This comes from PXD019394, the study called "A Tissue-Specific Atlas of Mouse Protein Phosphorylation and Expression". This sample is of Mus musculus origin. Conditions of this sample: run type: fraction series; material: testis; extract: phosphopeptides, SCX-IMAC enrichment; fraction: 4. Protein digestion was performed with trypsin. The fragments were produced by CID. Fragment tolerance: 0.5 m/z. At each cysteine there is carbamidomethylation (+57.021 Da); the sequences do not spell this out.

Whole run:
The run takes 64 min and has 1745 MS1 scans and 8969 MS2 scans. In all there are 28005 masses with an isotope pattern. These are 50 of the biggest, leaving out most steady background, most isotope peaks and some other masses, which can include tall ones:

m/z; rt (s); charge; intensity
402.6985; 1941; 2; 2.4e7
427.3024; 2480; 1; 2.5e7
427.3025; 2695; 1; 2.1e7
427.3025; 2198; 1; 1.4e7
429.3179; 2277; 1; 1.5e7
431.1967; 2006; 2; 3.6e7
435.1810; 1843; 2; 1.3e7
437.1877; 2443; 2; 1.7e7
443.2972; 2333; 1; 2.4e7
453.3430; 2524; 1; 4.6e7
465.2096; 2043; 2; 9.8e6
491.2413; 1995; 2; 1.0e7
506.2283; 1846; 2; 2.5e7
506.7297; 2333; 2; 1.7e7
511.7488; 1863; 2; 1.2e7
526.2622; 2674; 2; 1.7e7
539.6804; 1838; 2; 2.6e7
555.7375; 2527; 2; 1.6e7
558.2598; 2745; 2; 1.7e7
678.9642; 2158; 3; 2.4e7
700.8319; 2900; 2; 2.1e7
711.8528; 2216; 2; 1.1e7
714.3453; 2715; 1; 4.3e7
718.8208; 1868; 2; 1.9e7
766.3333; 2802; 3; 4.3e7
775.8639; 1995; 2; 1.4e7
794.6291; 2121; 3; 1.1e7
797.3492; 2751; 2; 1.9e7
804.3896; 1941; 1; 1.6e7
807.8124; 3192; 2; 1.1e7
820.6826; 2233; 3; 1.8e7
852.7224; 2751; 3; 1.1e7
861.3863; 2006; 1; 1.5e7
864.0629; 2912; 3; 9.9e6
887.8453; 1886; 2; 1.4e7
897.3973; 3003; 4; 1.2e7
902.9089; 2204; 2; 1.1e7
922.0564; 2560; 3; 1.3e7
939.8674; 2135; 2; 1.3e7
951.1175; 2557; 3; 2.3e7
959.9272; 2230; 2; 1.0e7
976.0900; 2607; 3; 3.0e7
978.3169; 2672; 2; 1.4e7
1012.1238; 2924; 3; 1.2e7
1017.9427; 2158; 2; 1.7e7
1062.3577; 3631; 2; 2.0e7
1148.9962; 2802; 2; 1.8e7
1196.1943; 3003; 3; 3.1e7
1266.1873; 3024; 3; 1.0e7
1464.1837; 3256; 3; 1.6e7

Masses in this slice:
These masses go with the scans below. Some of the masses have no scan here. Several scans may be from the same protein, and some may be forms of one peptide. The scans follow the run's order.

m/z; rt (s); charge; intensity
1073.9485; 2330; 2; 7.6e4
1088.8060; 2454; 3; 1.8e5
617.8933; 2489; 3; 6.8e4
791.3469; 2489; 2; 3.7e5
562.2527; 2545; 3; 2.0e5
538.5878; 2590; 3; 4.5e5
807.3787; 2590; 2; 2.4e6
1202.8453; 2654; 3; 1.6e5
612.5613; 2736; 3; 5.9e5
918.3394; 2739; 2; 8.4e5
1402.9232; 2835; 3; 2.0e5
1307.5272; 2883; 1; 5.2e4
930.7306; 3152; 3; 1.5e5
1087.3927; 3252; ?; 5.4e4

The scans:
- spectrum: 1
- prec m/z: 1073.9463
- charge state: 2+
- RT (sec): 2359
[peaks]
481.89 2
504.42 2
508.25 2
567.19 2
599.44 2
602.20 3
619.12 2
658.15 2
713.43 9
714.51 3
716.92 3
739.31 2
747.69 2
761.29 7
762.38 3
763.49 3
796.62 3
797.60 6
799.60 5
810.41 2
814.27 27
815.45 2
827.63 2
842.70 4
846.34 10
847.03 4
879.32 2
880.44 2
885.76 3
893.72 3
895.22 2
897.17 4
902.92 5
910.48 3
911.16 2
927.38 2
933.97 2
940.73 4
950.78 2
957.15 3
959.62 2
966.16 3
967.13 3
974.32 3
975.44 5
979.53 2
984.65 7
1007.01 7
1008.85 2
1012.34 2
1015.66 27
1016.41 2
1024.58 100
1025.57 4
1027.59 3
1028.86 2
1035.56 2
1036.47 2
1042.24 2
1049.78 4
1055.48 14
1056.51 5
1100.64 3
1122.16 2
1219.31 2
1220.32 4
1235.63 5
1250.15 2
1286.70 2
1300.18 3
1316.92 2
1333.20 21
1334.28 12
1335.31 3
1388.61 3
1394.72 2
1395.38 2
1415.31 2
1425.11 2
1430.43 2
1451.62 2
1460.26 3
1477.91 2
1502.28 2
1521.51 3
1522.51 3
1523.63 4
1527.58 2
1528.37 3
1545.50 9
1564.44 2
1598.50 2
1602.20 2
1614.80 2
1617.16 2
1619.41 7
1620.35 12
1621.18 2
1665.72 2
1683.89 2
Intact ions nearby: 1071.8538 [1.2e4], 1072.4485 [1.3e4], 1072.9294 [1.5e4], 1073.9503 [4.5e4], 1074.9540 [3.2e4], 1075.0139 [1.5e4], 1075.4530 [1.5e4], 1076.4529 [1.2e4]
Hits:
1. RYS[Phospho]DPPTYCLPPSSGQANG (fair, 65%)
2. RYSDPPT[Phospho]YCLPPSSGQANG (speculative, 20%)
3. RY[Phospho]SDPPTYCLPPSSGQANG (speculative, 10%)
Annotation for the leading candidate: y9 (814.27), y9 isotope (815.45), b7-H2O (879.32), b7 (897.17), y10 (927.38), precursor-H3PO4++ (1024.58), b9 (1220.32), b10 (1333.20), b10 isotope (1334.28), y15 (1545.50)

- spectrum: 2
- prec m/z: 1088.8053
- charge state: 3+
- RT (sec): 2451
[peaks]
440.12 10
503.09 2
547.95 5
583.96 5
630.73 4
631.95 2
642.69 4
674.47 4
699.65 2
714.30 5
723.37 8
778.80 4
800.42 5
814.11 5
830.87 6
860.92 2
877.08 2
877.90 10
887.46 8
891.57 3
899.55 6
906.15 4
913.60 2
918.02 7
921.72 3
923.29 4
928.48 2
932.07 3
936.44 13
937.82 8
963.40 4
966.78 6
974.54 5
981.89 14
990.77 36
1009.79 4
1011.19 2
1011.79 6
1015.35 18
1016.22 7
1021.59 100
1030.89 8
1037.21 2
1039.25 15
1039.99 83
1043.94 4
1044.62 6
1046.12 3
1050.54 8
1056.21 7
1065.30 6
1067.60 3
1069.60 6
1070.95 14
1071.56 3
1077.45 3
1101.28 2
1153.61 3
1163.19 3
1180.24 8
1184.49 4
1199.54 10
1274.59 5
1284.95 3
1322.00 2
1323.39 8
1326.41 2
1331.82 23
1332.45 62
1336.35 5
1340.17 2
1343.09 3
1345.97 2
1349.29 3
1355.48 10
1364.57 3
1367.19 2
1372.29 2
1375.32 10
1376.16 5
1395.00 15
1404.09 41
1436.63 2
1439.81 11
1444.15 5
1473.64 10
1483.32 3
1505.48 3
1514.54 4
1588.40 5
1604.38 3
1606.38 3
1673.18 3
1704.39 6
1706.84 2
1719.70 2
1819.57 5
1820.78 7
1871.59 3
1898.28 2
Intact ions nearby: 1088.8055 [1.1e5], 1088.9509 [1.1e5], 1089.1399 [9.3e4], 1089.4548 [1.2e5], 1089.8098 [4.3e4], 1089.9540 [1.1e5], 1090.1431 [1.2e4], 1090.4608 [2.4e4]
Hits:
1. DSPSAGSPMEQSESTLSQS[Phospho]PTS[Phospho]PTTRPTLK (tentative, 60%)
2. DSPSAGSPMEQSESTLSQS[Phospho]PTSPTTRPT[Phospho]LK (speculative, 5%)
3. DSPSAGSPMEQSESTLSQSPT[Phospho]S[Phospho]PTTRPTLK (speculative, 5%)
4. DSPSAGSPMEQSESTLSQS[Phospho]PT[Phospho]SPTTRPTLK (speculative, 5%)
Annotation for the leading candidate: b5-H2O (440.12), y12-H3PO4++ (674.47), y15++ (887.46), y8 (913.60), y25+++ (936.44), y16++ (937.82), y17++ (981.89), y28+++ (1021.59), b21-H3PO4++ (1043.94), y18++ (1046.12), y29+++ (1050.54), y20++ (1153.61), y23++ (1332.45), b26-H3PO4++ or y25-H3PO4++ (1355.48), y24++ (1375.32), b26-H2O++ or y25-H2O++ (1395.00), y25++ or b26++ (1404.09), y26++ (1439.81), b15-H2O (1473.64)

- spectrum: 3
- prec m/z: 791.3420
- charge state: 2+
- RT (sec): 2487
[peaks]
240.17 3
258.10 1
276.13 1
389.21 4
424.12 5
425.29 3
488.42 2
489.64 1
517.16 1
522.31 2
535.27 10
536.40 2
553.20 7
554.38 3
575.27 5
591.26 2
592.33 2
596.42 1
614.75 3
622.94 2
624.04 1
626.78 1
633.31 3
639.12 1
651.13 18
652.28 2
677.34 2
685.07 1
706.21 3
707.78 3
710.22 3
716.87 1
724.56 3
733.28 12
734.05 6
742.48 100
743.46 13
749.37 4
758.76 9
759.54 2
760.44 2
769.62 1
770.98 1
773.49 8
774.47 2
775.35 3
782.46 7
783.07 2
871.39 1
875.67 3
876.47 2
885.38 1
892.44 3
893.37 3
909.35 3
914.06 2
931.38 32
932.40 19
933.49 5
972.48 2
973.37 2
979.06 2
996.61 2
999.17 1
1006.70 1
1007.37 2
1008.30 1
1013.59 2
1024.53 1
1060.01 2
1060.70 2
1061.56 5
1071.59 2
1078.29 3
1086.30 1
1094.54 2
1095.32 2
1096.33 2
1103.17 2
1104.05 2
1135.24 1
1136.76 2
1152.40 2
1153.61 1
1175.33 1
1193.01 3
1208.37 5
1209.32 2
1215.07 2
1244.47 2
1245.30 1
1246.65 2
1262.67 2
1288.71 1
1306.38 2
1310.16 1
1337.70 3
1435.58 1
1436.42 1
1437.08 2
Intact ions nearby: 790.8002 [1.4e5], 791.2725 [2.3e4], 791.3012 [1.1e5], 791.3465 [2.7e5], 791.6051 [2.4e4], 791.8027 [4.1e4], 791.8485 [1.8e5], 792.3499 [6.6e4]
Hits:
1. [Gln->pyro-Glu]-QKS[Phospho]DEPQMSVLEK (good, 90%)
Annotation: b2 (240.17), b4-H3PO4 (424.12), y4 (488.42), b5-H3PO4 (553.20), b5-H3PO4 isotope (554.38), y5 (575.27), b5-H2O (633.31), b5 (651.13), b5 isotope (652.28), y6 (706.21), precursor-H3PO4++ (742.48), precursor-H2O++ (782.46), b8-H3PO4 (909.35), y8 (931.38), y8 isotope (932.40), b10-H3PO4 (1095.32), b10-H3PO4 isotope (1096.33), b11-H3PO4 (1208.37), b11-H3PO4 isotope (1209.32), b11 (1306.38), b12-H3PO4 (1337.70)

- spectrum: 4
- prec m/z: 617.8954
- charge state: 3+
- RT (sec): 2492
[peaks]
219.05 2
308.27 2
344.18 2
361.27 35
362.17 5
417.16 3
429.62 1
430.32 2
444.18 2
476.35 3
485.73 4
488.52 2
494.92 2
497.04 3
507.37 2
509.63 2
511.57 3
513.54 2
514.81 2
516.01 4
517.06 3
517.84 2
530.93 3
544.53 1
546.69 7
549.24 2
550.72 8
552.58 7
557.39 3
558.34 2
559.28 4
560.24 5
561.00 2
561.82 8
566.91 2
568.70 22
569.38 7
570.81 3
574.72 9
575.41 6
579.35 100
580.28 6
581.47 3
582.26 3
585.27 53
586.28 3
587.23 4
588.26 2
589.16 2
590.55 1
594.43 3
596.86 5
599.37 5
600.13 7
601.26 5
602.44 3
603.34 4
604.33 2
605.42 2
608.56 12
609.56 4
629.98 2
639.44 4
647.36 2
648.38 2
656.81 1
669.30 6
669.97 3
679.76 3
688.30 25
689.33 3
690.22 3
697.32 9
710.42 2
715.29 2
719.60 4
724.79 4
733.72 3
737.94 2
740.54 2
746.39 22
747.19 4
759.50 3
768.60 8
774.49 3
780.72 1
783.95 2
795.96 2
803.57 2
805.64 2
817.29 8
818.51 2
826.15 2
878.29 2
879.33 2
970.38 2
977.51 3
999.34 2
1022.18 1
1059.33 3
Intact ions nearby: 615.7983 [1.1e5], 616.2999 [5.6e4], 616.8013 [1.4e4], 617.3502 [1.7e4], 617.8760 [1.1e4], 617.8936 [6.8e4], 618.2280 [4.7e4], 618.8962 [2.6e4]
Hits:
1. AM[Oxidation]S[Phospho]EVTS[Phospho]LHEDDWR (good, 95%)
Annotation: b2 (219.05), y2 (361.27), y2 isotope (362.17), b4-H3PO4 (417.16), y3 (476.35), y7++ (485.73), precursor-H3PO4+++ (585.27), y10++ (669.30), b12-H3PO4++ or b6-H2O (697.32), b12++ (746.39), y12++ (817.29)

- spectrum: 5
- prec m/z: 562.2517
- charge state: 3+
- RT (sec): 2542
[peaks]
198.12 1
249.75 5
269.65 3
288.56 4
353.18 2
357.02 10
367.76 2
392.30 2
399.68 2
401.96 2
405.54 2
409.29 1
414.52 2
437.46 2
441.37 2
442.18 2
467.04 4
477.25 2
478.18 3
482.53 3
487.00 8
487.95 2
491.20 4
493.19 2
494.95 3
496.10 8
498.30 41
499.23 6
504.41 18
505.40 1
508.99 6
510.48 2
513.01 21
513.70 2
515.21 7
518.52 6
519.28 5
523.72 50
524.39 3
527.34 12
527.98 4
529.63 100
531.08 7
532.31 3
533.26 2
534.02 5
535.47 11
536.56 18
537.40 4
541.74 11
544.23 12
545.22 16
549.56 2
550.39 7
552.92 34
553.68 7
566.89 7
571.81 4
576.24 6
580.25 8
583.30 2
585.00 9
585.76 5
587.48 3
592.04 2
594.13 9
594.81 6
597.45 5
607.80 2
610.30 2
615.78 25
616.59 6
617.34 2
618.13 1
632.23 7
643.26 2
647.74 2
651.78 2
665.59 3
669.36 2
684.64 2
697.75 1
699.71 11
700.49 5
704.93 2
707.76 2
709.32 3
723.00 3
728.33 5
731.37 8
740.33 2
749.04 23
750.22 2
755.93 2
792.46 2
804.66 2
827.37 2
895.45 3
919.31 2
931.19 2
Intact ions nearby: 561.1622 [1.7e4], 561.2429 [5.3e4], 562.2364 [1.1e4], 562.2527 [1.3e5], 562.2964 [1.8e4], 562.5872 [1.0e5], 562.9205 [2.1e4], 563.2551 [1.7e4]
Hits:
1. TSS[Phospho]VGGHSS[Phospho]QVPLLR (speculative, 30%)
2. TSS[Phospho]VGGHS[Phospho]SQVPLLR (speculative, 25%)
3. TS[Phospho]SVGGHSS[Phospho]QVPLLR (speculative, 15%)
4. TS[Phospho]SVGGHS[Phospho]SQVPLLR (speculative, 10%)
Annotation for the leading candidate: b4-H3PO4 (357.02), b10-H3PO4++ or y14-H3PO4+++ (496.10), y4 (498.30), y4 isotope (499.23), precursor-H3PO4+++ (529.63), y5-NH3 (580.25), b11++ or b12-H3PO4++ (594.13), y5 (597.45), y11++ (615.78), b13++ or y13-H3PO4++ (699.71), y13++ (749.04), y14++ (792.46)

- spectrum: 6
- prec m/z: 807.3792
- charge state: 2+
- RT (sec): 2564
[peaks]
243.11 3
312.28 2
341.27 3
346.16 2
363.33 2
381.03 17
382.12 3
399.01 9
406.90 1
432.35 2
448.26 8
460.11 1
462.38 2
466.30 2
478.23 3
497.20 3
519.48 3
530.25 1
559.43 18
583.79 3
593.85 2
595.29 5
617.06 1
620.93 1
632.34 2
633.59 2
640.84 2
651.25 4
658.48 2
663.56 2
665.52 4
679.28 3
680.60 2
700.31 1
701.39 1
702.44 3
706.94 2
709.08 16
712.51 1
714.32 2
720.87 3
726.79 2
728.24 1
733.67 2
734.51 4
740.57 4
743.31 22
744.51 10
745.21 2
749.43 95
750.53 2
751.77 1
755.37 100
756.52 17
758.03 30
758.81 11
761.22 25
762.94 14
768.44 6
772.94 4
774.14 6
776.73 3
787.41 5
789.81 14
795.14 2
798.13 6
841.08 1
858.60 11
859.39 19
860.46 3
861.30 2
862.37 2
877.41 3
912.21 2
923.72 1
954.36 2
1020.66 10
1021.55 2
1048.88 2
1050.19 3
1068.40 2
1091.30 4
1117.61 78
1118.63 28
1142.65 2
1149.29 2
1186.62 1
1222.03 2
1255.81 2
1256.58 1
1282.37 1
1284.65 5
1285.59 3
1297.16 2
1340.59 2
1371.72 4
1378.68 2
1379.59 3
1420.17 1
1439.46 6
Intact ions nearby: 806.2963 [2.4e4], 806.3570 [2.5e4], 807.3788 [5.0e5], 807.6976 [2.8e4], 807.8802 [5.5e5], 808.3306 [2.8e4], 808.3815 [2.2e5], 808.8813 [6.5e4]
Hits:
1. NQSS[Phospho]PPPAPPLCLR (good, 90%)
2. NQS[Phospho]SPPPAPPLCLR (speculative, 5%)
Annotation for the leading candidate: b2 (243.11), b4-H3PO4 (399.01), y3 (448.26), b4 (497.20), y10++ (559.43), y5 (658.48), y6 (755.37), y6 isotope (756.52), b8-H3PO4 (761.22), b9-H3PO4 (858.60), b8 (859.39), b8 isotope (860.46), y9 (1020.66), y9 isotope (1021.55), y10 (1117.61), y10 isotope (1118.63), y11-H3PO4 (1186.62), y11 (1284.65), y11 isotope (1285.59), y12 (1371.72), b13 (1439.46)

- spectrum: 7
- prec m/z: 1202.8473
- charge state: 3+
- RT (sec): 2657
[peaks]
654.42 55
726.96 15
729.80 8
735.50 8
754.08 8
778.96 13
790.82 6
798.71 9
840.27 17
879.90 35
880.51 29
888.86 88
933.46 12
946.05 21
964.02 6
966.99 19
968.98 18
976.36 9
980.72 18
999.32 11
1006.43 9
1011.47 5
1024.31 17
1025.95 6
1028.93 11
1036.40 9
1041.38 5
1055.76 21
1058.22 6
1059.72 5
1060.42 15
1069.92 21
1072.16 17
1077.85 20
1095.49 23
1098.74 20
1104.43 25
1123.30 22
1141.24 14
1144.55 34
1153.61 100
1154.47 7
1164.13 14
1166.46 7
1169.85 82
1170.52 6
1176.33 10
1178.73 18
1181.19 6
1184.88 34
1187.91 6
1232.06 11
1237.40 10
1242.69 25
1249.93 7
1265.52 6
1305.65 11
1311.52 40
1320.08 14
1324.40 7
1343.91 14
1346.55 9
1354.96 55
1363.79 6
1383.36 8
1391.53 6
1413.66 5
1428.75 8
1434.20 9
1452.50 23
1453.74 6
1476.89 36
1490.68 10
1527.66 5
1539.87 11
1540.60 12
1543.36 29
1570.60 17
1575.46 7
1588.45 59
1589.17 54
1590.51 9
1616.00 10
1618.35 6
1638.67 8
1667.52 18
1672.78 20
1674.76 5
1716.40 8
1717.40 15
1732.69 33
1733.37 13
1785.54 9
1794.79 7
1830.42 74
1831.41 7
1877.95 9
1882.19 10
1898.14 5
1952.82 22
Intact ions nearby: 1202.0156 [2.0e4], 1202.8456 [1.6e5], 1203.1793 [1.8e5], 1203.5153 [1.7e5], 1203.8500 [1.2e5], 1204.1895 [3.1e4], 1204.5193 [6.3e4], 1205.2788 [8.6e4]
Hits:
1. S[Phospho]QLVHGCSQDS[Phospho]DELNPGGLGSAGGVGSPEPPTSPR (speculative, 35%)
2. S[Phospho]QLVHGCS[Phospho]QDSDELNPGGLGSAGGVGSPEPPTSPR (speculative, 30%)
3. SQLVHGCS[Phospho]QDS[Phospho]DELNPGGLGSAGGVGSPEPPTSPR (speculative, 25%)
Annotation for the leading candidate: y6 (654.42), y16++ (726.96), y19++ (840.27), y20++ (888.86), y21++ (946.05), y10-H2O (1006.43), y10 (1024.31), b19-H3PO4++ (1028.93), b19++ (1077.85), y33+++ (1104.43), y11 (1123.30), precursor-H3PO4+++ (1169.85), b22-H2O++ (1176.33), y13 (1237.40), b24++ or b25-H3PO4++ (1242.69), y26++ (1265.52), b26-H2O++ (1311.52), b27-H2O++ (1354.96), y16 (1452.50), b29++ (1476.89), b32-H3PO4++ (1575.46), b14-H3PO4 (1618.35), b34-H3PO4++ (1667.52), b14 (1716.40), b15-H3PO4 (1732.69), b15 (1830.42), b15 isotope (1831.41)

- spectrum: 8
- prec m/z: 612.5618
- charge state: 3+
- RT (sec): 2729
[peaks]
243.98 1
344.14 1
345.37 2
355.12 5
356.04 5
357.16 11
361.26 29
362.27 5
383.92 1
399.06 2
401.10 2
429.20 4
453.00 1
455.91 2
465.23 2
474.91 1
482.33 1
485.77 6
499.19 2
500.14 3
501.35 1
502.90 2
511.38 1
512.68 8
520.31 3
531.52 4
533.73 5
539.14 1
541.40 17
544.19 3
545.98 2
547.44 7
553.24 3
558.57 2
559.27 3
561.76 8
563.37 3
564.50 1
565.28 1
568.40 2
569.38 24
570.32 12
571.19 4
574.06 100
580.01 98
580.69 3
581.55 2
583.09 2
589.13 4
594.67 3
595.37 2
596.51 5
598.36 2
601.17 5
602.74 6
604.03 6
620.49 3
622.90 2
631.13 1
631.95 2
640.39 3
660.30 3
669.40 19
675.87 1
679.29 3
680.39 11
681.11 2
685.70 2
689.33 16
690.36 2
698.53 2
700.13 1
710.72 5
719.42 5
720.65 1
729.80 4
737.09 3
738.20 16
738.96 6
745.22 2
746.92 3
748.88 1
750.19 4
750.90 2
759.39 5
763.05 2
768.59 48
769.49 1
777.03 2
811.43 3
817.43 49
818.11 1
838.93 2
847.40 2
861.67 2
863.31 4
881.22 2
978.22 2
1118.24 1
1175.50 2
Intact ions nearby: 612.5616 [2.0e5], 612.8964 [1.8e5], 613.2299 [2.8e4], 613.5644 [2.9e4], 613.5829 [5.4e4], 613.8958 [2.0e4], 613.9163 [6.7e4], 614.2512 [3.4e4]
Against scan 4, this peptide measures about 16.00 Da lighter. The peaks in common include scan 4's y2, y7++, y10++ and y12++. Moved by the same mass, divided by the ion's charge: that scan's b12++ to 738.20.
Hits:
1. AMS[Phospho]EVTS[Phospho]LHEDDWR (firm, 98%)
Annotation: y2 (361.26), y2 isotope (362.27), y7++ (485.77), b5-H3PO4 (500.14), y8-H3PO4++ (520.31), y8++ (569.38), b10-H3PO4++ (574.06), precursor-H3PO4+++ (580.01), b5 (598.36), b6-H3PO4 (601.17), y10++ (669.40), b11++ (680.39), b12-H3PO4++ (689.33), b12++ (738.20), y12-H3PO4++ (768.59), y12++ (817.43)

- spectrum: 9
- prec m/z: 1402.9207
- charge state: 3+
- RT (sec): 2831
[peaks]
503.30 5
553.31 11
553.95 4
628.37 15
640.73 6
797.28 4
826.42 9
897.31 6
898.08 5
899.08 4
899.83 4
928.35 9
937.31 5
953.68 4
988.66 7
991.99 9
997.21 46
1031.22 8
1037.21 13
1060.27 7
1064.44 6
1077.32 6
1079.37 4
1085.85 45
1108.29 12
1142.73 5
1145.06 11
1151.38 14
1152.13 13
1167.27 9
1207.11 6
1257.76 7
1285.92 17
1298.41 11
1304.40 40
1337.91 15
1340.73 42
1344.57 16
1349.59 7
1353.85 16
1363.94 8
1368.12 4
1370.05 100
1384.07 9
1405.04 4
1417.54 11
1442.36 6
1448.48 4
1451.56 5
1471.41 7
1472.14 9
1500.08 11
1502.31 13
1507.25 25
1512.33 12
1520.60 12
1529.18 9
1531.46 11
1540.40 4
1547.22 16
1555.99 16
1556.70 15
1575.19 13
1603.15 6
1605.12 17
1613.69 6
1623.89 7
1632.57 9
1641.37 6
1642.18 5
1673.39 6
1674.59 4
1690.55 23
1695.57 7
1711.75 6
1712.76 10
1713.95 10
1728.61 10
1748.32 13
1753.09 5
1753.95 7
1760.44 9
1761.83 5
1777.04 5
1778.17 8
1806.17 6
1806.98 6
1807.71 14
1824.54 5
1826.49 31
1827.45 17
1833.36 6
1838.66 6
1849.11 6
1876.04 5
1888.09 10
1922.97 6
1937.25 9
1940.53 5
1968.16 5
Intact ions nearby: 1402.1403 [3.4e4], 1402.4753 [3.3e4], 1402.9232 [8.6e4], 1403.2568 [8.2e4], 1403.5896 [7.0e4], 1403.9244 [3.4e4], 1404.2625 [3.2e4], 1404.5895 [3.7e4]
Hits:
1. ADPQDLADPQDRGDS[Phospho]QDMPS[Phospho]LPGTSDEPIPSGQPVCPR selected as M+1 (tentative, 45%)
2. ADPQDLADPQDRGDS[Phospho]QDMPSLPGTS[Phospho]DEPIPSGQPVCPR selected as M+1 (speculative, 30%)
3. ADPQDLADPQDRGDS[Phospho]QDMPSLPGT[Phospho]SDEPIPSGQPVCPR selected as M+1 (speculative, 15%)
Annotation for the leading candidate: y5 (628.37), b8 (826.42), y19-H3PO4++ (988.66), y9 (997.21), y20-H3PO4++ or y19++ (1037.21), y20++ (1085.85), y21++ (1151.38), b24-H3PO4++ (1285.92), b12-H2O (1304.40), y36+++ (1340.73), precursor-H3PO4+++ (1370.05), b27++ or b28-H3PO4++ (1500.08), y27++ (1520.60), y28-H3PO4++ (1529.18), b29++ or b30-H3PO4++ (1605.12), y30++ (1690.55), y31++ (1748.32), b35++ (1888.09)

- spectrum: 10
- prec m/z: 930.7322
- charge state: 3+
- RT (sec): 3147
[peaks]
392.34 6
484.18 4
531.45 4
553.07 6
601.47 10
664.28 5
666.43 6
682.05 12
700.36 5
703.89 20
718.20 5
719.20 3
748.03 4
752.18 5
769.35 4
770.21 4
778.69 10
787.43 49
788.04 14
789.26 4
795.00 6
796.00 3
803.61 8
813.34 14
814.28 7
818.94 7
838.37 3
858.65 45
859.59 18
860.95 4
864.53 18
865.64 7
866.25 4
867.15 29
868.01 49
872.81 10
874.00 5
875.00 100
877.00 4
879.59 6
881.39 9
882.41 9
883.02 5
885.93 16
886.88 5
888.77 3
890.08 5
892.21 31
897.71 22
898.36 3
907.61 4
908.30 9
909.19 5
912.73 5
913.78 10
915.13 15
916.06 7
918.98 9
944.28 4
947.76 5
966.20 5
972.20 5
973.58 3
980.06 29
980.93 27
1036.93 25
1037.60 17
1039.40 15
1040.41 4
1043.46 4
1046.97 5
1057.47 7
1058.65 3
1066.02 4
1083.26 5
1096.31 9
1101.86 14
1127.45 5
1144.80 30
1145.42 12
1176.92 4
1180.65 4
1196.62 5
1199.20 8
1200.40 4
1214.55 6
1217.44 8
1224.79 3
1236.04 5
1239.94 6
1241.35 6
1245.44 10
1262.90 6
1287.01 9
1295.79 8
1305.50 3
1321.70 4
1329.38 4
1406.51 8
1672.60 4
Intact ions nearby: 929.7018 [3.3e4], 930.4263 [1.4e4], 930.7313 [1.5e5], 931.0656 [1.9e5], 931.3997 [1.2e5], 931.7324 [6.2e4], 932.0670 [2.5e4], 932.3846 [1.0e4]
Hits:
1. EATEASELILCS[Phospho]PEAEVSLT[Phospho]GMHR (tentative, 60%)
2. EATEASELILCS[Phospho]PEAEVS[Phospho]LTGMHR (tentative, 40%)
Annotation for the leading candidate: y7-H3PO4++ (392.34), b5-H2O (484.18), b7-H2O (700.36), y12++ (703.89), b7 (718.20), y13++ (787.43), b8-H2O (813.34), b8-H2O isotope (814.28), y14++ (867.15), y15-H3PO4++ (875.00), y7 (881.39), y15-H2O++ (915.13), y17++ (1036.93), b10-H2O (1039.40), b10-H2O isotope (1040.41), b10 (1057.47), b10 isotope (1058.65), y19-H3PO4++ (1096.31), y18++ (1101.86), y19++ (1144.80), b11 (1217.44), y21++ (1245.44), y22-NH3++ or y22-H2O++ (1287.01), y22++ (1295.79), y12 (1406.51)

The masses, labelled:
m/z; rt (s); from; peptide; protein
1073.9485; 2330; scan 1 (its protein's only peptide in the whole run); RYS[Phospho]DPPTYCLPPSSGQANG (site uncertain); Myo9b (rests on one peptide)
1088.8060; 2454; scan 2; DSPSAGSPMEQSESTLSQS[Phospho]PTS[Phospho]PTTRPTLK (uncertain); Arhgef17, if the peptide is right
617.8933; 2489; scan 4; AM[Oxidation]S[Phospho]EVTS[Phospho]LHEDDWR; Lsr
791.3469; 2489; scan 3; [Gln->pyro-Glu]-QKS[Phospho]DEPQMSVLEK; Gcna
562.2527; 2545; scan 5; TSS[Phospho]VGGHSS[Phospho]QVPLLR (site uncertain); Lsr
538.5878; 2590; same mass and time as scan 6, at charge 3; NQSS[Phospho]PPPAPPLCLR (site uncertain); Wdr62
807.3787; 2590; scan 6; NQSS[Phospho]PPPAPPLCLR (site uncertain); Wdr62
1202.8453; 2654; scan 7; S[Phospho]QLVHGCSQDS[Phospho]DELNPGGLGSAGGVGSPEPPTSPR (site uncertain); Arhgef17
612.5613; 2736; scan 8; AMS[Phospho]EVTS[Phospho]LHEDDWR; Lsr
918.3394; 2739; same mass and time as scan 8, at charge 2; AMS[Phospho]EVTS[Phospho]LHEDDWR; Lsr
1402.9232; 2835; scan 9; ADPQDLADPQDRGDS[Phospho]QDMPS[Phospho]LPGTSDEPIPSGQPVCPR selected as M+1 (site uncertain); Gcna
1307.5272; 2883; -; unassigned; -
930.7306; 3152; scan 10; EATEASELILCS[Phospho]PEAEVSLT[Phospho]GMHR (site uncertain); Wdr62
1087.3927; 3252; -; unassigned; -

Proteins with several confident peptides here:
- Scans 3 and 9: 2 peptides of Germ cell nuclear acidic protein (Gcna, A0A1D9BZF0). These scans cover residues 126-138 and 435-472 of its 507 residues.
- Scans 4, 5 and 8: 2 peptides of Lipolysis-stimulated lipoprotein receptor (Lsr, Q99KG5). These scans cover residues 306-320 and 373-386 of its 594 residues.
- Scans 6 and 10: 2 peptides of WD repeat-containing protein 62 (Wdr62, Q3U3T8). These scans cover residues 30-43 and 955-978 of its 1523 residues.